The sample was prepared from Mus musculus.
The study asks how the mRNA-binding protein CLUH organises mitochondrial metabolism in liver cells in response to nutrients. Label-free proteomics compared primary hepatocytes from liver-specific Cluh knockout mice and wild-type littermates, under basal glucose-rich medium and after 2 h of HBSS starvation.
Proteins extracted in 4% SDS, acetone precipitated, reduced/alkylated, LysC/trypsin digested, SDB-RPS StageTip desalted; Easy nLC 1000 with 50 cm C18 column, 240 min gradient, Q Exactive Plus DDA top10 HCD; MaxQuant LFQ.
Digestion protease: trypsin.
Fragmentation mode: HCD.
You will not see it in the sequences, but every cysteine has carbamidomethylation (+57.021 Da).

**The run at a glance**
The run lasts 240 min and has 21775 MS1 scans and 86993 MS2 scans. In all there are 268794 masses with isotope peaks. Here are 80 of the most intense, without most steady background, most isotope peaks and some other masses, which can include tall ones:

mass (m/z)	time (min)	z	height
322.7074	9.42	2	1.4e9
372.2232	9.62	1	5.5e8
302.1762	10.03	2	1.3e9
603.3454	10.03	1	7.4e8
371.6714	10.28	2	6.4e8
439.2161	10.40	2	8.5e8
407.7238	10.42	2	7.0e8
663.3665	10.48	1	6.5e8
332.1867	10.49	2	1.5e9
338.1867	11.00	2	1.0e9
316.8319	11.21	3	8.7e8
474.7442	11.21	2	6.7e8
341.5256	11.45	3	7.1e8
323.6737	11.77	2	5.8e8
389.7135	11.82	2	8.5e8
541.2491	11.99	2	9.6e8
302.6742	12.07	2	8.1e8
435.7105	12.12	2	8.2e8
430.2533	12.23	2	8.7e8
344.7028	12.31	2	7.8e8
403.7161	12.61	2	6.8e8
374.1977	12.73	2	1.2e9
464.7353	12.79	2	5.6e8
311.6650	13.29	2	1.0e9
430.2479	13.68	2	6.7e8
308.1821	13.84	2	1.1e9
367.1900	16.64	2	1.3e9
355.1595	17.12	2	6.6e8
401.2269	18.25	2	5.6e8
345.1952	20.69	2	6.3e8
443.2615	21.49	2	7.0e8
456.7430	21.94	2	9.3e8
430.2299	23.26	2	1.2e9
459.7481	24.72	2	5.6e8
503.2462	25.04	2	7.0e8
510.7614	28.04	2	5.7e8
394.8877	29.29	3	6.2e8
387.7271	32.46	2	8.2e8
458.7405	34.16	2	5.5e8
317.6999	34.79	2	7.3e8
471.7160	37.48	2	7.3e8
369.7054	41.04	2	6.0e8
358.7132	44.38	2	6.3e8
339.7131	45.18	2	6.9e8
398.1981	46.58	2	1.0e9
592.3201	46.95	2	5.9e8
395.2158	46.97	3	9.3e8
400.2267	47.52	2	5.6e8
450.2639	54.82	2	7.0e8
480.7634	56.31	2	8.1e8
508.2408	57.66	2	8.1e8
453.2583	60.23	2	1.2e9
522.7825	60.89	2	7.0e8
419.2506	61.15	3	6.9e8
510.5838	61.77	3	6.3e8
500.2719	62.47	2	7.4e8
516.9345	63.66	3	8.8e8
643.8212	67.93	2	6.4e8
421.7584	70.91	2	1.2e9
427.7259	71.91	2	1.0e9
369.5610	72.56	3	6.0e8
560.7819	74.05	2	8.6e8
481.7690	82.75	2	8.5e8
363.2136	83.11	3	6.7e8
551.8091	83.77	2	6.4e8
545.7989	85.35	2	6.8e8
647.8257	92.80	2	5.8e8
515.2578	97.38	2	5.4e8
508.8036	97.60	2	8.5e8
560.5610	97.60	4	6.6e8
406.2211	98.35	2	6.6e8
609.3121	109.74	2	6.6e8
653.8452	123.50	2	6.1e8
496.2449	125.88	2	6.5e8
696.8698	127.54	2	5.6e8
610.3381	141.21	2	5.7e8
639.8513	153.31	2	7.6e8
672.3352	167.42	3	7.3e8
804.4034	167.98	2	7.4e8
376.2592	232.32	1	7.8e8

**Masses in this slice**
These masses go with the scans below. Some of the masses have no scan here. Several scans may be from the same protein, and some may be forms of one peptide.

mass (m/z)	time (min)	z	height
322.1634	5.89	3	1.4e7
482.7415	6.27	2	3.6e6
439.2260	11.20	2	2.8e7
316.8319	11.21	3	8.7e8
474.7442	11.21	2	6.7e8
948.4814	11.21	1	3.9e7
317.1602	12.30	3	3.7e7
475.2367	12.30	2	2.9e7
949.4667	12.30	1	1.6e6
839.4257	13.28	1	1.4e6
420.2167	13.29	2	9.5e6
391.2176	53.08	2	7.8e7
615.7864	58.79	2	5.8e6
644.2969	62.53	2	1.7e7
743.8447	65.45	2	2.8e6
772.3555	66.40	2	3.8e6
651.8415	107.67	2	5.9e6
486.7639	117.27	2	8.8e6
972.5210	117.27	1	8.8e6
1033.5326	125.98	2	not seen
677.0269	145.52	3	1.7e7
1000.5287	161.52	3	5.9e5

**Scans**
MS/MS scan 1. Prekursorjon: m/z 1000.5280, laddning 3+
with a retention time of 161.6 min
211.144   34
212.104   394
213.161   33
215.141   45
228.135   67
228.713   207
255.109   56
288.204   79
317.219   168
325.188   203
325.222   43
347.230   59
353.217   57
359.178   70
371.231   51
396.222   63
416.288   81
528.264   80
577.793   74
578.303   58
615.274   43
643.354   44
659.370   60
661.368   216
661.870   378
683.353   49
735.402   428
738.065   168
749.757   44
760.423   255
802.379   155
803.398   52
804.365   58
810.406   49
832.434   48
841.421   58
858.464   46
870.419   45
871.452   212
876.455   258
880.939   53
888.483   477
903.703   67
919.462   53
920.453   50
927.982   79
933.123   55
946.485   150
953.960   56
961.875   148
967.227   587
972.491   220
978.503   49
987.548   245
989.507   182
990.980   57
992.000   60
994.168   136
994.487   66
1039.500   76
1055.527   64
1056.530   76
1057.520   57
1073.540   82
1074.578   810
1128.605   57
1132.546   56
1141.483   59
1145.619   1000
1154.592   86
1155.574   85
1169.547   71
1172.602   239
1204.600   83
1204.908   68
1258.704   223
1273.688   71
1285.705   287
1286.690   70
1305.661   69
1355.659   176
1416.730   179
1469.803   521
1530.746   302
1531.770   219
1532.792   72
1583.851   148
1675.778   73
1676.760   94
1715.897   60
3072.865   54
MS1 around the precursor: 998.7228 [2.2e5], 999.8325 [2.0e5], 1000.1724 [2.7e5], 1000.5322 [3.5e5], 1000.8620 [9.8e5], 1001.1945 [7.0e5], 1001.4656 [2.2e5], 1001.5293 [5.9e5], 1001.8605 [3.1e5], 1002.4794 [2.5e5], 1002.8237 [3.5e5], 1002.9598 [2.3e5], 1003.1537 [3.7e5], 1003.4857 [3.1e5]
Candidates:
1) AMKEENVK[Acetyl]TVLMNPNIASVQTNEVGLK, probability 90%
Protein: Carbamoyl-phosphate synthase [ammonia], mitochondrial (Cps1, Q8C196)
Marked peaks: NP internal = 212.10, VL internal = 213.16, NI internal = 228.14, y3 = 317.22, PNI internal = 325.19, VK[Acetyl]T-H2O internal = 353.22, LMN internal = 359.18, VK[Acetyl]T internal = 371.23, y4 = 416.29, b9-H2O++ = 528.26, b10-H2O++ = 577.79, b11++ = 643.35, y6 = 659.37, y14++ = 735.40, y7 = 760.42, b7 = 802.38, y8-NH3 = 871.45, y8 = 888.48, b16-NH3++ = 919.46, b16++ = 927.98, b8 = 972.49, y9 = 987.55, b9-H2O = 1055.53, b19++ = 1056.53, b9 = 1073.54, y10 = 1074.58, y11-NH3 = 1128.61, y11 = 1145.62, b10-H2O = 1154.59, b10-NH3 = 1155.57, b10 = 1172.60, y12 = 1258.70, b11 = 1285.71, b12 = 1416.73, y14 = 1469.80, b13 = 1530.75, y15 = 1583.85

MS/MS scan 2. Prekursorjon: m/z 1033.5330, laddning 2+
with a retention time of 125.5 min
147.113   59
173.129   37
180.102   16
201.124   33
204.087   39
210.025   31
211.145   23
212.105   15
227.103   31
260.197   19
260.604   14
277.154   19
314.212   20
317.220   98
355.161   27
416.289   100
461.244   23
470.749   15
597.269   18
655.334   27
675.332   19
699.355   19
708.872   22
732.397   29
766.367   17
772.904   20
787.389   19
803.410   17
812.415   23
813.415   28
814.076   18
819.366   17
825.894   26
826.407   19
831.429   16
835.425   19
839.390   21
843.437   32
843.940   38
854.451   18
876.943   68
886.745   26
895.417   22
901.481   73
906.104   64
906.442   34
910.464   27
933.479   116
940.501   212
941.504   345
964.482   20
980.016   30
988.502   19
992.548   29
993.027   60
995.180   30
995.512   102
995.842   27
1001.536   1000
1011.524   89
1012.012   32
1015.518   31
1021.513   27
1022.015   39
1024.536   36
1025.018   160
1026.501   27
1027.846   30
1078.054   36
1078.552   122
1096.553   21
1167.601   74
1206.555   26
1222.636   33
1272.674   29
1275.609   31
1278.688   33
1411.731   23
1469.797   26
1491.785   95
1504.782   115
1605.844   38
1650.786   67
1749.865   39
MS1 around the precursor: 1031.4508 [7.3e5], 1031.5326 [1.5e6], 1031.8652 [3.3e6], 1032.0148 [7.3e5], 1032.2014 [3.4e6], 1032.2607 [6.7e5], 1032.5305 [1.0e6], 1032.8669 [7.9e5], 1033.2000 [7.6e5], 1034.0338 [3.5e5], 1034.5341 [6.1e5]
Candidates:
1) TVLM[Oxidation]NPNIASVQTNEVGLK with a sodium ion in place of a proton (+21.982 Da); the site is not settled, probability 90%
Protein: Carbamoyl-phosphate synthase [ammonia], mitochondrial (Cps1, Q8C196)
Marked peaks: y1 = 147.11, a2 = 173.13, b2 = 201.12, y2 = 260.20, b3 = 314.21, y3 = 317.22, y4 = 416.29, b4 = 461.24, y15++ = 803.41, y16++ = 876.94, y17-CH4SO++ = 901.48, y8 = 910.46, y17++ = 933.48, precursor-CH4SO++ = 1001.54, precursor-H2O++ = 1024.54, precursor-NH3++ = 1025.02, y10-H2O = 1078.55, y10 = 1096.55, y11 = 1167.60, y14 = 1491.79, y15 = 1605.84, b15 = 1650.79, b16 = 1749.87

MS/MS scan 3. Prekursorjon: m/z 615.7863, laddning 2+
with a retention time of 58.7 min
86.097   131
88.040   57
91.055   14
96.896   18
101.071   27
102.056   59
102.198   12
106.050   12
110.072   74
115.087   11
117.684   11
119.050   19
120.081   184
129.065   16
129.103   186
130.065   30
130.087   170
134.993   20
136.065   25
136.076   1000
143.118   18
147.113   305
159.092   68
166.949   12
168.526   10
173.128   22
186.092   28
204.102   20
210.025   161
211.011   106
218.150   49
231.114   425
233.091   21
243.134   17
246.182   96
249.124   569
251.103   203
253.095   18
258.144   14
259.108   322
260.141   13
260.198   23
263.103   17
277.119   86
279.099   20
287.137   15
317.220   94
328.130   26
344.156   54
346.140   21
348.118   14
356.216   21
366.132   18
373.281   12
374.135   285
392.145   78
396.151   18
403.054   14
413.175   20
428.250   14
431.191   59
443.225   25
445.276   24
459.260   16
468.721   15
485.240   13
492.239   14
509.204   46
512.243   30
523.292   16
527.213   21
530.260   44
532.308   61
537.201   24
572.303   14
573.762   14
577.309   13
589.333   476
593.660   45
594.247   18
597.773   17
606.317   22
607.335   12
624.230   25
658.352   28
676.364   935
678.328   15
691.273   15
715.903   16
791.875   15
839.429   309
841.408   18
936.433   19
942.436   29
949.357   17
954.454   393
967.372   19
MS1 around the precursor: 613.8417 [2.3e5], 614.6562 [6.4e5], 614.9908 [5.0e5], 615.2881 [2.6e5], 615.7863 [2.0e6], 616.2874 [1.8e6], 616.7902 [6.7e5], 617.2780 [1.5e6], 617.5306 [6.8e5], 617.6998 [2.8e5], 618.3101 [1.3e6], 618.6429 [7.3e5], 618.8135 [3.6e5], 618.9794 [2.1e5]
Candidates:
1) EFDYSGSQAVK, probability 99%
Protein: Carbamoyl-phosphate synthase [ammonia], mitochondrial (Cps1, Q8C196)
Marked peaks: D immonium = 88.04, Q immonium = 101.07, a1 = 102.06, F immonium = 120.08, y1-H2O = 129.10, y1-NH3 = 130.09, Y immonium = 136.08, y1 = 147.11, YS-H2O internal = 233.09, y2 = 246.18, a2 = 249.12, YS internal = 251.10, y5-NH3++ = 258.14, b2-H2O = 259.11, FD internal = 263.10, b2 = 277.12, DY internal = 279.10, SQA internal = 287.14, y3 = 317.22, GSQA internal = 344.16, DYS-H2O internal = 348.12, DYS internal = 366.13, b3-H2O = 374.14, b3 = 392.15, y4-NH3 = 428.25, y4 = 445.28, y9-H2O++ = 468.72, y5 = 532.31, b4-H2O = 537.20, y6-NH3 = 572.30, y6 = 589.33, b5-H2O = 624.23, y7-H2O = 658.35, y7 = 676.36, y8 = 839.43, y9 = 954.45, b9-H2O = 967.37

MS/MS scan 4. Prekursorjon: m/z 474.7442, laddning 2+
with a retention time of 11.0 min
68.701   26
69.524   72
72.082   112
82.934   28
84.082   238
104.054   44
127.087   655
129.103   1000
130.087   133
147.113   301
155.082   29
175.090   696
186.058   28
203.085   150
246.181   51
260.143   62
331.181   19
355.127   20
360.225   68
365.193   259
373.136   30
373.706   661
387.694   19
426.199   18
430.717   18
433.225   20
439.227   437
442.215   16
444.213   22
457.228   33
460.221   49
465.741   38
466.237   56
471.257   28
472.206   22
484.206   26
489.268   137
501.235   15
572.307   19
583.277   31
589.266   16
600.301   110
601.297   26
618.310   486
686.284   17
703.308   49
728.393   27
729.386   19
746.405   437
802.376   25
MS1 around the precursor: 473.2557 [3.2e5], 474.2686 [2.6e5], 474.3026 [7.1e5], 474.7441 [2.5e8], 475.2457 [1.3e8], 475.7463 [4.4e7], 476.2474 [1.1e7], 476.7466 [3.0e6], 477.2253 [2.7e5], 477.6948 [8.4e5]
Candidates:
1) AMKEENVK, probability 99%
Protein: Carbamoyl-phosphate synthase [ammonia], mitochondrial (Cps1, Q8C196)
Marked peaks: V immonium = 72.08, K-NH3 immonium = 84.08, M immonium = 104.05, y1-H2O = 129.10, y1-NH3 = 130.09, y1 = 147.11, a2 = 175.09, b2 = 203.09, y2 = 246.18, MK internal = 260.14, b3 = 331.18, EEN-H2O internal = 355.13, y3 = 360.23, y6-NH3++ = 365.19, EEN internal = 373.14, y6++ = 373.71, y7-NH3++ = 430.72, y7++ = 439.23, b4-H2O = 442.22, b4 = 460.22, precursor-H2O++ = 465.74, precursor-NH3++ = 466.24, y4-H2O = 471.26, EENV internal = 472.21, y4 = 489.27, KEEN internal = 501.24, b5 = 589.27, y5-H2O = 600.30, y5 = 618.31, b6-NH3 = 686.28, b6 = 703.31, y6-H2O = 728.39, y6 = 746.41, b7 = 802.38

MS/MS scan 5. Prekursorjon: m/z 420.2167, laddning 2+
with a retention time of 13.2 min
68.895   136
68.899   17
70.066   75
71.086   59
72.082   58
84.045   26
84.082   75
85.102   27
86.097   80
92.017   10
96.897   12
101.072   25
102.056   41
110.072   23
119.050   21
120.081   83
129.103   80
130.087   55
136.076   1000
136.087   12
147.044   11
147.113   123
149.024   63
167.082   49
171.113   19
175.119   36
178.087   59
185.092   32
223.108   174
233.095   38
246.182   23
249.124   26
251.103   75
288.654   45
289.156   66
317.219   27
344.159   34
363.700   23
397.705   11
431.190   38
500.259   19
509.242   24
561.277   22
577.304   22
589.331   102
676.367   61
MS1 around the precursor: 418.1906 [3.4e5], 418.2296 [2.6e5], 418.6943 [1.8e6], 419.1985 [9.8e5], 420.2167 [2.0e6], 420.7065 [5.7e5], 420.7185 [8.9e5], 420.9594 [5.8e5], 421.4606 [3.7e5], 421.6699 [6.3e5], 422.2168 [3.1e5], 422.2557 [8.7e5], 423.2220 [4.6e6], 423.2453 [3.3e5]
Relative to scan 3, the neutral mass is about 391.14 Da lighter. The peaks in common include scan 3's y1, y2, y3, y6 and y7.
Candidates:
1) YSGSQAVK, probability 98%
Protein: Carbamoyl-phosphate synthase [ammonia], mitochondrial (Cps1, Q8C196)
Marked peaks: V immonium = 72.08, Q-NH3 immonium = 84.05, K-NH3 immonium = 84.08, Q immonium = 101.07, y1-H2O = 129.10, y1-NH3 = 130.09, Y immonium = 136.08, y1 = 147.11, AV internal = 171.11, a2 = 223.11, b2-H2O = 233.10, y2 = 246.18, b2 = 251.10, y3 = 317.22, GSQA internal = 344.16, y6 = 589.33, y7 = 676.37

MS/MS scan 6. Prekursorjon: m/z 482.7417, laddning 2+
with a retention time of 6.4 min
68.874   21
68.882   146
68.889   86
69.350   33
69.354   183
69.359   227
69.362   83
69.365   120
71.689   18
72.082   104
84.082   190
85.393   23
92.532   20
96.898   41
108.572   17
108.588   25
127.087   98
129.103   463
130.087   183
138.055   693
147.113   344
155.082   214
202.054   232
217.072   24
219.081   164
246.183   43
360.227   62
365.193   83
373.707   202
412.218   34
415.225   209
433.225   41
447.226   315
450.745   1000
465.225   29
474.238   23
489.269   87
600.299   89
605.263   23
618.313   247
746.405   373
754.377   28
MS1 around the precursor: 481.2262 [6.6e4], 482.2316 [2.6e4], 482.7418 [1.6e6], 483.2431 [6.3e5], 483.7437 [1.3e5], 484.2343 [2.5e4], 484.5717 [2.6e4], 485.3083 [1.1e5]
Against scan 4, this peptide measures about 16.00 Da heavier. The peaks in common include that scan's y1, y2, y3, y4, y5, y6 and y6++. Moved by the same mass, divided by the ion's charge: that scan's b2 to 219.08, b5 to 605.26, y7++ to 447.23.
Candidates:
1) AM[Oxidation]KEENVK, probability 99%
Protein: Carbamoyl-phosphate synthase [ammonia], mitochondrial (Cps1, Q8C196)
Marked peaks: V immonium = 72.08, K-NH3 immonium = 84.08, y1-H2O = 129.10, y1-NH3 = 130.09, y1 = 147.11, b2-CH4SO = 155.08, b2 = 219.08, y2 = 246.18, y3 = 360.23, y6-NH3++ = 365.19, y6++ = 373.71, b4-CH4SO = 412.22, y7-CH4SO++ = 415.23, y7++ = 447.23, precursor-CH4SO++ = 450.75, y4 = 489.27, y5-H2O = 600.30, b5 = 605.26, y5 = 618.31, y6 = 746.41, b7-CH4SO = 754.38

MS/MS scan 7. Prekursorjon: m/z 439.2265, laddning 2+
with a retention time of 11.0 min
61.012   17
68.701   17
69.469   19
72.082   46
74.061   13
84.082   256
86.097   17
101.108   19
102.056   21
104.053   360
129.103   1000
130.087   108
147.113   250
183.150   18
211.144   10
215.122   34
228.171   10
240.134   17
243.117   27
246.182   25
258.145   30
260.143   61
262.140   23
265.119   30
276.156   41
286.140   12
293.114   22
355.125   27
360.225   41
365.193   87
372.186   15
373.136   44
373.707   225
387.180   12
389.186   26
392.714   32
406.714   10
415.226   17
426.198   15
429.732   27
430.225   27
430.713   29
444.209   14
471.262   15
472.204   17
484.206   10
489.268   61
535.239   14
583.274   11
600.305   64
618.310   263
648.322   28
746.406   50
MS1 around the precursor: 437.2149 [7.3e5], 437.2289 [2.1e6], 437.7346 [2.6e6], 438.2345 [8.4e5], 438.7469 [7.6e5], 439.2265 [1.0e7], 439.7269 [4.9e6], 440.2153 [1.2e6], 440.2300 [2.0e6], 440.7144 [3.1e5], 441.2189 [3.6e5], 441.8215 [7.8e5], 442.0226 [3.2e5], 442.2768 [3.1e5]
Against scan 4, this peptide measures about 71.04 Da lighter. The two peak together, so the shorter may have broken off the longer in the ion source. The peaks in common include scan 4's y1, y2, y3, y4, y5, y6 and y6++. Moved by the same mass: scan 4's b3 to 260.14 (b2 here), b4 to 389.19 (b3 here).
Candidates:
1) MKEENVK, probability 99%
Protein: Carbamoyl-phosphate synthase [ammonia], mitochondrial (Cps1, Q8C196)
Marked peaks: V immonium = 72.08, K-NH3 immonium = 84.08, K immonium = 101.11, E immonium = 102.06, M immonium = 104.05, y1-H2O = 129.10, y1-NH3 = 130.09, y1 = 147.11, y2-H2O = 228.17, KE-H2O internal = 240.13, b2-NH3 = 243.12, y2 = 246.18, KE internal = 258.15, b2 = 260.14, EEN-H2O internal = 355.13, y3 = 360.23, y6-NH3++ = 365.19, EEN internal = 373.14, y6++ = 373.71, b3 = 389.19, precursor-H2O++ = 430.23, precursor-NH3++ = 430.71, y4-H2O = 471.26, EENV internal = 472.20, y4 = 489.27, y5-H2O = 600.31, y5 = 618.31, y6 = 746.41

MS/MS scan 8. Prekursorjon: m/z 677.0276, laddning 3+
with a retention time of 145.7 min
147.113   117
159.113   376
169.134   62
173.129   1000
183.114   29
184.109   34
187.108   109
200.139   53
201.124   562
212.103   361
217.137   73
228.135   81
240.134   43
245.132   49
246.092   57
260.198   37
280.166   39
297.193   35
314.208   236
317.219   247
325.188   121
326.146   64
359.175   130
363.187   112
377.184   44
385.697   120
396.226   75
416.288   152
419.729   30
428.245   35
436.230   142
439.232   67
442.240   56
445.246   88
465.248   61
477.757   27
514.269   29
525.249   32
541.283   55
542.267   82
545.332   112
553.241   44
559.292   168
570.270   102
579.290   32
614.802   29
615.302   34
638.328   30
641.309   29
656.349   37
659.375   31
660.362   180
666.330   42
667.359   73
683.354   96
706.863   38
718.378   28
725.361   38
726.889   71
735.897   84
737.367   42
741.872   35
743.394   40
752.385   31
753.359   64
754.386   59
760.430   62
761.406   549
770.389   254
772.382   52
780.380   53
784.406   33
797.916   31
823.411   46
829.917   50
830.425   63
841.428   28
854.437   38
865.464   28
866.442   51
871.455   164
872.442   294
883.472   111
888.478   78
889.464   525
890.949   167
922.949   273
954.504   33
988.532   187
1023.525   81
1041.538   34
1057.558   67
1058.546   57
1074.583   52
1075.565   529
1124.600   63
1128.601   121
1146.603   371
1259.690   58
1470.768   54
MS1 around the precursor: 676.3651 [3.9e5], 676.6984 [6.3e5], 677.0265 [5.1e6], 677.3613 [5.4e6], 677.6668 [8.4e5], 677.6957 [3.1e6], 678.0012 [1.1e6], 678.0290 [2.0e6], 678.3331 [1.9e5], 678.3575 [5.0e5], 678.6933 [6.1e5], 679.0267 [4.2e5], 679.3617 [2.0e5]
Against scan 2, this peptide measures about 36.99 Da lighter. Recurring here: that scan's b2, b3, y1, y2, y3 and y4.
Candidates:
1) TVLMNPNIASVQTN[Deamidated]EVGLK, probability 99%
Protein: Carbamoyl-phosphate synthase [ammonia], mitochondrial (Cps1, Q8C196)
Marked peaks: y1 = 147.11, y3++ = 159.11, a2 = 173.13, b2-H2O = 183.11, NP-CO internal = 184.11, SV internal = 187.11, NI-CO internal = 200.14, b2 = 201.12, NP internal = 212.10, LM-CO internal = 217.14, NI internal = 228.14, LM internal = 245.13, MN internal = 246.09, y2 = 260.20, b3 = 314.21, y3 = 317.22, PNI internal = 325.19, NPN internal = 326.15, LMN internal = 359.18, PNIA internal = 396.23, y4 = 416.29, y8-H2O++ = 436.23, NPNI internal = 439.23, b4 = 445.25, b5-H2O = 541.28, b5-NH3 = 542.27, y5 = 545.33, b5 = 559.29, b6-H2O = 638.33, b6 = 656.35, y6 = 660.36, y14-H2O++ = 726.89, y14++ = 735.90, y7-H2O = 743.39, b7-NH3 = 753.36, y7 = 761.41, b7 = 770.39, y15-NH3++ = 784.41, b8-H2O = 865.46, b8-NH3 = 866.44, y8-H2O = 871.46, y8-NH3 = 872.44, b8 = 883.47, y8 = 889.46, b9 = 954.50, y9 = 988.53, b10-H2O = 1023.53, b10 = 1041.54, y10-H2O = 1057.56, y10-NH3 = 1058.55, y10 = 1075.57, y11-H2O = 1128.60, y11 = 1146.60, y12 = 1259.69

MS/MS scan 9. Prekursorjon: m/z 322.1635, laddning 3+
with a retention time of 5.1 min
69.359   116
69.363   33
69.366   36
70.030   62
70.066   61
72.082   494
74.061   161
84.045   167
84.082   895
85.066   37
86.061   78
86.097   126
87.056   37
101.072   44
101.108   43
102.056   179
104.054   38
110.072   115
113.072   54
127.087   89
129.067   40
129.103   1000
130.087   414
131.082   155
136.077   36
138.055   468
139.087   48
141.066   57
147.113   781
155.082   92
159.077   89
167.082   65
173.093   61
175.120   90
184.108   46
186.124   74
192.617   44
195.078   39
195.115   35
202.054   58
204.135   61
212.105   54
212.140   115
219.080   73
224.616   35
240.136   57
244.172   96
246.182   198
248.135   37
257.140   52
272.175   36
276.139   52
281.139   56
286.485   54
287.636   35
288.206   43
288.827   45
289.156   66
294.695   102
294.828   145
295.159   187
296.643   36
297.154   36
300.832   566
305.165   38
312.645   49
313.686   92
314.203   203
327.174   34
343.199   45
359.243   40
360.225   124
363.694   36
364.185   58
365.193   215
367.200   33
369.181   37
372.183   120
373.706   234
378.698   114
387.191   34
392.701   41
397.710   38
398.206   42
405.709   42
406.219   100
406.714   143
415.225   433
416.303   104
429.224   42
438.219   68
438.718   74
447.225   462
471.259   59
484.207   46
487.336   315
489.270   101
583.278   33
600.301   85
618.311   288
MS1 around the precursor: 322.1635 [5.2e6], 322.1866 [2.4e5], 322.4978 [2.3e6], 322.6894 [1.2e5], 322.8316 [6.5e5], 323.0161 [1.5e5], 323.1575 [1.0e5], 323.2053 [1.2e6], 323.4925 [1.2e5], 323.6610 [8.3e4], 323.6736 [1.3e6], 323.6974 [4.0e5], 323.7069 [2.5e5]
Same neutral mass as scan 6, in a different charge state. The peaks in common include scan 6's b2, y1, y2, y3, y4, y5, y6++ and y7++.
Candidates:
1) AM[Oxidation]KEENVK, probability 99%
Protein: Carbamoyl-phosphate synthase [ammonia], mitochondrial (Cps1, Q8C196)
Marked peaks: V immonium = 72.08, y1++ = 74.06, E-H2O immonium = 84.05, K-NH3 immonium = 84.08, N immonium = 87.06, K immonium = 101.11, E immonium = 102.06, M immonium = 104.05, y1-H2O = 129.10, y1-NH3 = 130.09, y1 = 147.11, b2-CH4SO = 155.08, b2 = 219.08, y2 = 246.18, precursor-CH4SO+++ = 300.83, y3-NH3 = 343.20, y3 = 360.23, y6-NH3++ = 365.19, y6++ = 373.71, KEE internal = 387.19, y7-CH4SO++ = 415.23, y7-H2O++ = 438.22, y7-H2O++ 13C = 438.72, y7++ = 447.23, y4-H2O = 471.26, y4 = 489.27, y5-H2O = 600.30, y5 = 618.31

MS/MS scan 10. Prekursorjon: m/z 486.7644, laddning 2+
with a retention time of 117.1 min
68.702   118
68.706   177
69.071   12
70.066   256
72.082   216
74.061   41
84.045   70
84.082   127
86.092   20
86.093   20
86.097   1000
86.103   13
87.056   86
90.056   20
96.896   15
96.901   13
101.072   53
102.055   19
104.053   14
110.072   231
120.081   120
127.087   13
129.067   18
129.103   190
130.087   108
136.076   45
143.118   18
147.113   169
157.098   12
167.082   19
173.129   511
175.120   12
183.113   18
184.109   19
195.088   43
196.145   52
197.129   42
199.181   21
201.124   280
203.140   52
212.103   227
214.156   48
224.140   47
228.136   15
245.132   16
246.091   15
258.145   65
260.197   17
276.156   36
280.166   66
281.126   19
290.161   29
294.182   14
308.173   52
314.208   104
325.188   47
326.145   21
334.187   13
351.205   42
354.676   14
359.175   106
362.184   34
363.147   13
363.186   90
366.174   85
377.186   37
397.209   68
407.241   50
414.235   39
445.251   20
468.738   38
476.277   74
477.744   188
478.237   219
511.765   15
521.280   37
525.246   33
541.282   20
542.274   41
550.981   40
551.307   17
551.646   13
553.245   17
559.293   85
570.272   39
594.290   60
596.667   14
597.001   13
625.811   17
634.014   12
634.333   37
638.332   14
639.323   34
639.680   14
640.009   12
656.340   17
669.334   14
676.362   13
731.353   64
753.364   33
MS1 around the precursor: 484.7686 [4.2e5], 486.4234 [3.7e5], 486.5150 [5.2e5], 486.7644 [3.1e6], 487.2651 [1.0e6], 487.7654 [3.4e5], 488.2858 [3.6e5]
Against scan 8, the neutral mass is about 1056.55 Da lighter. The peaks in common include scan 8's b2, b3, b4, b5 and b6. Moved by the same mass: scan 8's y11 to 90.06 (y1 here), y12 to 203.14 (y2 here).
Candidates:
1) TVLMNPNIA, probability 90%
Protein: Carbamoyl-phosphate synthase [ammonia], mitochondrial (Cps1, Q8C196)
Marked peaks: P immonium = 70.07, V immonium = 72.08, a1 = 74.06, L/I immonium = 86.10, N immonium = 87.06, y1 = 90.06, M immonium = 104.05, a2 = 173.13, b2-H2O = 183.11, NP-CO internal = 184.11, b2 = 201.12, y2 = 203.14, NP internal = 212.10, NI internal = 228.14, LM internal = 245.13, MN internal = 246.09, b3 = 314.21, PNI internal = 325.19, NPN internal = 326.15, LMN internal = 359.18, y4-NH3 = 397.21, y4 = 414.24, b4 = 445.25, b5-H2O = 541.28, b5 = 559.29, b6-H2O = 638.33, b6-NH3 = 639.32, b6 = 656.34, b7-NH3 = 753.36

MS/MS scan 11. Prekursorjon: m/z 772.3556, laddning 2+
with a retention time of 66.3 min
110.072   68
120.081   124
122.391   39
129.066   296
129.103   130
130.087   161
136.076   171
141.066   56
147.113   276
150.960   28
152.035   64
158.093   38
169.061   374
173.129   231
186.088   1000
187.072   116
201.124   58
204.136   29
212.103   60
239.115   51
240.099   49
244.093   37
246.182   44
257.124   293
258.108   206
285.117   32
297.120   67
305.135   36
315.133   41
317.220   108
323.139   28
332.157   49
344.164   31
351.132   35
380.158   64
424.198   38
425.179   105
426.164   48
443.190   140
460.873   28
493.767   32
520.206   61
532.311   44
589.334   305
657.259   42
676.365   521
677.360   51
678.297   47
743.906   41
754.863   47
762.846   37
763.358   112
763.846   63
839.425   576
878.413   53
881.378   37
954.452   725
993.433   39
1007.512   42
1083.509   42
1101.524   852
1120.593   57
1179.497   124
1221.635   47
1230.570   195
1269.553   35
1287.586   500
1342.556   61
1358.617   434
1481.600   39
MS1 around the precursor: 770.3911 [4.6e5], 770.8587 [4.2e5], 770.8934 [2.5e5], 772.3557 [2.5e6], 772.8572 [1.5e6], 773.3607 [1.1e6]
Compared with scan 3, this peptide measures about 313.14 Da heavier. The peaks in common include that scan's y1, y2, y3, y5, y6, y7, y8 and y9.
Candidates:
1) GQAGEFDYSGSQAVK, probability 99%
Protein: Carbamoyl-phosphate synthase [ammonia], mitochondrial (Cps1, Q8C196)
Marked peaks: F immonium = 120.08, AG internal = 129.07, y1-H2O = 129.10, y1-NH3 = 130.09, Y immonium = 136.08, y1 = 147.11, a2 = 158.09, b2-NH3 = 169.06, b2 = 186.09, GE internal = 187.07, b3-H2O = 239.12, b3-NH3 = 240.10, y2 = 246.18, b3 = 257.12, AGE internal = 258.11, b4-NH3 = 297.12, y3 = 317.22, b5-H2O = 425.18, b5-NH3 = 426.16, b5 = 443.19, y5 = 532.31, y6 = 589.33, y7 = 676.37, precursor-H2O++ = 763.36, precursor-NH3++ = 763.85, y8 = 839.43, y9 = 954.45, y10-H2O = 1083.51, y10 = 1101.52, y11 = 1230.57, y12 = 1287.59, y13 = 1358.62

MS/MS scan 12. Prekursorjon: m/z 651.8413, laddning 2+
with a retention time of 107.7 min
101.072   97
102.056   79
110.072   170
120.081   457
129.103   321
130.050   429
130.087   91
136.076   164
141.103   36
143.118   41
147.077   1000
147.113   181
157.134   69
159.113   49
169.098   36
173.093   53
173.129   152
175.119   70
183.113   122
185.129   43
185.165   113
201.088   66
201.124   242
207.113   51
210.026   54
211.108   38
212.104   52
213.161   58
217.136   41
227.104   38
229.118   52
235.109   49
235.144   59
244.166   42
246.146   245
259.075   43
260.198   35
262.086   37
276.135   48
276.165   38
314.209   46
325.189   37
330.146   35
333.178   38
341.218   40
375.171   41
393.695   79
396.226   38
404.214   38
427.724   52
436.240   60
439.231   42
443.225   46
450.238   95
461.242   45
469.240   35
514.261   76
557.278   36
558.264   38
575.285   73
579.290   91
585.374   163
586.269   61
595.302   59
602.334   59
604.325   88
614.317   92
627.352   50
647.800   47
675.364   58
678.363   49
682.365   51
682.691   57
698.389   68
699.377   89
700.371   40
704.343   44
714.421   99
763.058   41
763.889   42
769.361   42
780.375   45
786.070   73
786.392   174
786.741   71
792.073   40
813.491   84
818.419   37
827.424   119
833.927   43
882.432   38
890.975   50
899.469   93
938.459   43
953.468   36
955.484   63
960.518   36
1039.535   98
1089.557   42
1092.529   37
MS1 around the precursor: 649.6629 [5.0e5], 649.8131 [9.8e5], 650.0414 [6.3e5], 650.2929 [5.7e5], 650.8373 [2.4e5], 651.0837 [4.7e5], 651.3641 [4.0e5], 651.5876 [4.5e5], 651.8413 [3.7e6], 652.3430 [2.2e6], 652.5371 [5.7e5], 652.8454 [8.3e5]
Relative to scan 2, the neutral mass is about 763.38 Da lighter. Shared peaks include that scan's b2, b3 and b4. Moved by the same mass: that scan's y8 to 147.08 (y1 here), y10 to 333.18 (y3 here), y11 to 404.21 (y4 here).
Candidates:
1) TVLM[Oxidation]NPNIASVQ, probability 99%
Protein: Carbamoyl-phosphate synthase [ammonia], mitochondrial (Cps1, Q8C196)
Marked peaks: Q immonium = 101.07, y1-NH3 = 130.05, y1 = 147.08, a2 = 173.13, b2-H2O = 183.11, b2 = 201.12, y2-NH3 = 229.12, y2 = 246.15, b3 = 314.21, PNI internal = 325.19, y3 = 333.18, LM[Oxidation]N internal = 375.17, PNIA internal = 396.23, y4 = 404.21, NPNI internal = 439.23, b4 = 461.24, b5-H2O = 557.28, b5-NH3 = 558.26, b5 = 575.29, y6-NH3 = 614.32, b7-NH3 = 769.36, b7 = 786.39, b8 = 899.47, b10-H2O = 1039.54

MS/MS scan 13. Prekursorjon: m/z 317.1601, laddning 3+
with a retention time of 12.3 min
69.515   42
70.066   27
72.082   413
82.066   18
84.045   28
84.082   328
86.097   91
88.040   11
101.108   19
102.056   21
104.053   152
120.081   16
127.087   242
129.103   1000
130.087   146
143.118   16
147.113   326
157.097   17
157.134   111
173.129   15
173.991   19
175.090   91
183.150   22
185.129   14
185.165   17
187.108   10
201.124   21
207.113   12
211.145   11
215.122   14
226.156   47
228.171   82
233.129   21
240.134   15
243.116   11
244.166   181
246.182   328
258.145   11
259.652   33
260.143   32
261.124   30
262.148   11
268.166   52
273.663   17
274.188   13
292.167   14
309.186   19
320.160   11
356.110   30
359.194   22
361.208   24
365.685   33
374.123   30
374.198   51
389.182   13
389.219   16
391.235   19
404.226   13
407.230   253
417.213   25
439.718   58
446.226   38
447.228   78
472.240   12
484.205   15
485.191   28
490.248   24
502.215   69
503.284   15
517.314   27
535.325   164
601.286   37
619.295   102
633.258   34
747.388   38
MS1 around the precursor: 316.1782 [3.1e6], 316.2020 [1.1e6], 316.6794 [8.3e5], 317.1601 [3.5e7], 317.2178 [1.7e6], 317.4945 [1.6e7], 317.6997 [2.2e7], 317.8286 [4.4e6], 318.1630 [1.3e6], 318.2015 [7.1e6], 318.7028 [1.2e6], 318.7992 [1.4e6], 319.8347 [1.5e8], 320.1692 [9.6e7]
Against scan 4, this peptide measures about 0.98 Da heavier. Shared peaks include scan 4's y1 and y2. Shifted by that mass, divided by the ion's charge: scan 4's y3 to 361.21, y4 to 490.25, y5 to 619.30, y6 to 747.39, y6++ to 374.20.
Candidates:
1) AMKEEN[Deamidated]VK, probability 99%
Protein: Carbamoyl-phosphate synthase [ammonia], mitochondrial (Cps1, Q8C196)
Marked peaks: V immonium = 72.08, E-H2O immonium = 84.05, K-NH3 immonium = 84.08, K immonium = 101.11, E immonium = 102.06, M immonium = 104.05, y1-H2O = 129.10, y1-NH3 = 130.09, y1 = 147.11, a2 = 175.09, y2-H2O = 228.17, y2 = 246.18, EEN[Deamidated]-H2O internal = 356.11, y3 = 361.21, y6-NH3++ = 365.69, EEN[Deamidated] internal = 374.12, y6++ = 374.20, y7++ = 439.72, y4-H2O = 472.24, y4 = 490.25, KEEN[Deamidated] internal = 502.22, y5-H2O = 601.29, y5 = 619.30, y6 = 747.39

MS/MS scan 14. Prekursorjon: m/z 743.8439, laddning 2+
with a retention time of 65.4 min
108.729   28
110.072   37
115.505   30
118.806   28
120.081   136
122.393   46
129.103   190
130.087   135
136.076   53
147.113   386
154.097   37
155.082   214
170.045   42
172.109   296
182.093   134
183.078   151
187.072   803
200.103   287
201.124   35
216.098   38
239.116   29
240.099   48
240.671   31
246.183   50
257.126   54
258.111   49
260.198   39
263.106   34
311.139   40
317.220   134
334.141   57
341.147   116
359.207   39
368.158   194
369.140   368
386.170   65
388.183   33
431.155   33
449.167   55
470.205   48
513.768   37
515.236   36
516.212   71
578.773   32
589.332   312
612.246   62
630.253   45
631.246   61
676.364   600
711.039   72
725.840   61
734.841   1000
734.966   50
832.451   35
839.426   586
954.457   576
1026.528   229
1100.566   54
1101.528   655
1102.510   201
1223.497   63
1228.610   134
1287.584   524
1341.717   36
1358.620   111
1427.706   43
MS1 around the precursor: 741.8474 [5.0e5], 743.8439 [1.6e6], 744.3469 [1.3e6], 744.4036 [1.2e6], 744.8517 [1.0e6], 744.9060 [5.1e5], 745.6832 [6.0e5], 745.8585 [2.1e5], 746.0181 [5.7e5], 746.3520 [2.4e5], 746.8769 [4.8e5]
Against scan 11, the neutral mass is about 57.02 Da lighter. Shared peaks include scan 11's y3, y6, y7, y8, y9, y10, y12 and y13. Shifted by that mass: scan 11's b3 to 200.10 (b2 here), b5 to 386.17 (b4 here).
Candidates:
1) QAGEFDYSGSQAVK, probability 99%
Protein: Carbamoyl-phosphate synthase [ammonia], mitochondrial (Cps1, Q8C196)
Marked peaks: F immonium = 120.08, y1-H2O = 129.10, y1-NH3 = 130.09, Y immonium = 136.08, y1 = 147.11, a2 = 172.11, b2-H2O = 182.09, b2-NH3 = 183.08, GE internal = 187.07, b2 = 200.10, SQ internal = 216.10, b3-H2O = 239.12, b3-NH3 = 240.10, y2 = 246.18, b3 = 257.13, AGE internal = 258.11, FD internal = 263.11, y3 = 317.22, GEF internal = 334.14, b4-H2O = 368.16, b4-NH3 = 369.14, b4 = 386.17, GEFD internal = 449.17, b5-NH3 = 516.21, y6 = 589.33, b6-H2O = 630.25, b6-NH3 = 631.25, y7 = 676.36, precursor-H2O++ = 734.84, y8 = 839.43, y9 = 954.46, y10 = 1101.53, b12-H2O = 1223.50, y12 = 1287.58, y13 = 1358.62

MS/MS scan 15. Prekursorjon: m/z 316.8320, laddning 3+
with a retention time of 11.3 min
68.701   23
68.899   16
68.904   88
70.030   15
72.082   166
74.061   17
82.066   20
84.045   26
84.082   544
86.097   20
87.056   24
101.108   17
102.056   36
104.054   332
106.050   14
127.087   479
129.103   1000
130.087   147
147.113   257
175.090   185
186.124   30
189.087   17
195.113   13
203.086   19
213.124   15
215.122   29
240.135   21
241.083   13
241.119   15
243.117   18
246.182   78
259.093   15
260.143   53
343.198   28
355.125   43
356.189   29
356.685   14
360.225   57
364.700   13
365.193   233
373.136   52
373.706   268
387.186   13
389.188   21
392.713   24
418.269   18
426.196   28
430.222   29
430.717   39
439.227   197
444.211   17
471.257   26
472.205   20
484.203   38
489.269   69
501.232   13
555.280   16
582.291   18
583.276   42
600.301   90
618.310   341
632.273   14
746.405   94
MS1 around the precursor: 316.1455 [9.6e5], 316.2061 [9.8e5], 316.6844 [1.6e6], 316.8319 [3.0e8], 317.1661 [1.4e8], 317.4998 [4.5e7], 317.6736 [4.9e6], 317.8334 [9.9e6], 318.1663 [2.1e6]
Same neutral mass as scan 4, in a different charge state and at about the same time. Recurring here: scan 4's y1, y2, y3, y4, y5, y6, y6++ and y7++.
Candidates:
1) AMKEENVK, probability 99%
Protein: Carbamoyl-phosphate synthase [ammonia], mitochondrial (Cps1, Q8C196)
Marked peaks: V immonium = 72.08, y1++ = 74.06, E-H2O immonium = 84.05, K-NH3 immonium = 84.08, N immonium = 87.06, K immonium = 101.11, E immonium = 102.06, M immonium = 104.05, y1-H2O = 129.10, y1-NH3 = 130.09, y1 = 147.11, a2 = 175.09, b2 = 203.09, EE-H2O internal = 241.08, y2 = 246.18, EE internal = 259.09, MK internal = 260.14, y3-NH3 = 343.20, EEN-H2O internal = 355.13, y3 = 360.23, y6-H2O++ = 364.70, y6-NH3++ = 365.19, EEN internal = 373.14, y6++ = 373.71, KEE internal = 387.19, MKE internal = 389.19, y7-H2O++ = 430.22, y7-NH3++ = 430.72, y7++ = 439.23, y4-H2O = 471.26, EENV internal = 472.21, y4 = 489.27, KEEN internal = 501.23, y5-H2O = 600.30, y5 = 618.31, y6 = 746.41

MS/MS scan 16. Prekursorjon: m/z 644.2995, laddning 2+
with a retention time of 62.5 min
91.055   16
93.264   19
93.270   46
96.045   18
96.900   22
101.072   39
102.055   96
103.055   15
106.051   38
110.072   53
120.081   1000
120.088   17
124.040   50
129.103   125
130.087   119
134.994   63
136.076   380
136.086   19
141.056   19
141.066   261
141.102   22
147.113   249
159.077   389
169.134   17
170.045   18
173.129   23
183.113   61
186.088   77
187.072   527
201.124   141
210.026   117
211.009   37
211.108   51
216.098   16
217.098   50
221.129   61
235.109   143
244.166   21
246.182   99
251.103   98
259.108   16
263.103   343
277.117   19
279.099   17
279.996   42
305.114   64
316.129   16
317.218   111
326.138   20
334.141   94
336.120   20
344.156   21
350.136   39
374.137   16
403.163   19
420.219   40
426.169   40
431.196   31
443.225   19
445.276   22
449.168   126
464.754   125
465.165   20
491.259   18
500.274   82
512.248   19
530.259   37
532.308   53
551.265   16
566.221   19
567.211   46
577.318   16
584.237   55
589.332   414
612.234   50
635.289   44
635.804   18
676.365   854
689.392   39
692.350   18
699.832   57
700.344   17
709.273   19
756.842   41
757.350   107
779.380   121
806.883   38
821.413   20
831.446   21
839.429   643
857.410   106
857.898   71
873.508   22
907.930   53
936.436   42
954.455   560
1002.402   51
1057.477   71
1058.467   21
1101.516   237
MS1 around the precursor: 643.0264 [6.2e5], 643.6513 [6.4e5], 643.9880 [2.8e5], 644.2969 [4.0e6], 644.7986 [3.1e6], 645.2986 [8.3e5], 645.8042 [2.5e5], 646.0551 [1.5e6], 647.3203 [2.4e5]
Against scan 3, the neutral mass is about 57.03 Da heavier. The peaks in common include scan 3's y2, y3, y4, y5, y6, y7, y8 and y9. Shifted by that mass: that scan's b2 to 334.14 (b3 here), b3 to 449.17 (b4 here).
Candidates:
1) GEFDYSGSQAVK, probability 99%
Protein: Carbamoyl-phosphate synthase [ammonia], mitochondrial (Cps1, Q8C196)
Marked peaks: Q immonium = 101.07, E immonium = 102.06, F immonium = 120.08, y1-H2O = 129.10, y1-NH3 = 130.09, Y immonium = 136.08, y1 = 147.11, a2 = 159.08, b2 = 187.07, SQ internal = 216.10, FD-CO internal = 235.11, y2 = 246.18, YS internal = 251.10, EF-H2O internal = 259.11, FD internal = 263.10, EF internal = 277.12, DY internal = 279.10, b3-H2O = 316.13, y3 = 317.22, b3 = 334.14, GSQA internal = 344.16, y8++ = 420.22, FDY internal = 426.17, y4 = 445.28, b4 = 449.17, y5 = 532.31, y10++ = 551.27, a5 = 584.24, y6 = 589.33, b5 = 612.23, precursor-H2O++ = 635.29, y7 = 676.37, y8-H2O = 821.41, y8 = 839.43, y9-H2O = 936.44, y9 = 954.46, y10 = 1101.52

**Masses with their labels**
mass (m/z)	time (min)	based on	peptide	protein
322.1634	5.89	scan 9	AM[Oxidation]KEENVK	Cps1
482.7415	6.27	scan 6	AM[Oxidation]KEENVK	Cps1
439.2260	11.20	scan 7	MKEENVK	Cps1
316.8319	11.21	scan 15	AMKEENVK	Cps1
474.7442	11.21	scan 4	AMKEENVK	Cps1
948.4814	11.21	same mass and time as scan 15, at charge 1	AMKEENVK	Cps1
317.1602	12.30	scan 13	AMKEEN[Deamidated]VK	Cps1
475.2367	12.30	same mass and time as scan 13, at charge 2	AMKEEN[Deamidated]VK	Cps1
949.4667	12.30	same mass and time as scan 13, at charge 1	AMKEEN[Deamidated]VK	Cps1
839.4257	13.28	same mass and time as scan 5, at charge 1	YSGSQAVK	Cps1
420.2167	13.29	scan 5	YSGSQAVK	Cps1
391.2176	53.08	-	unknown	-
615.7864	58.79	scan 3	EFDYSGSQAVK	Cps1
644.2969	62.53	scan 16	GEFDYSGSQAVK	Cps1
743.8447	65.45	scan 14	QAGEFDYSGSQAVK	Cps1
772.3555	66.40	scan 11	GQAGEFDYSGSQAVK	Cps1
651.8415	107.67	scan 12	TVLM[Oxidation]NPNIASVQ	Cps1
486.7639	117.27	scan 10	TVLMNPNIA	Cps1
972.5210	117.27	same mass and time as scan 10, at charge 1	TVLMNPNIA	Cps1
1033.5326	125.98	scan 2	TVLM[Oxidation]NPNIASVQTNEVGLK with a sodium ion in place of a proton (+21.982 Da); the site is not settled	Cps1
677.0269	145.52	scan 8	TVLMNPNIASVQTN[Deamidated]EVGLK	Cps1
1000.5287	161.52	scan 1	AMKEENVK[Acetyl]TVLMNPNIASVQTNEVGLK	Cps1

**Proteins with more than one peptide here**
- Scans 1, 2, 3, 4, 5, 6, 7, 8, 9, 10, 11, 12, 13, 14, 15 and 16: 11 peptides of Carbamoyl-phosphate synthase [ammonia], mitochondrial (Cps1, Q8C196). These scans cover residues 436-477 of its 1500 residues.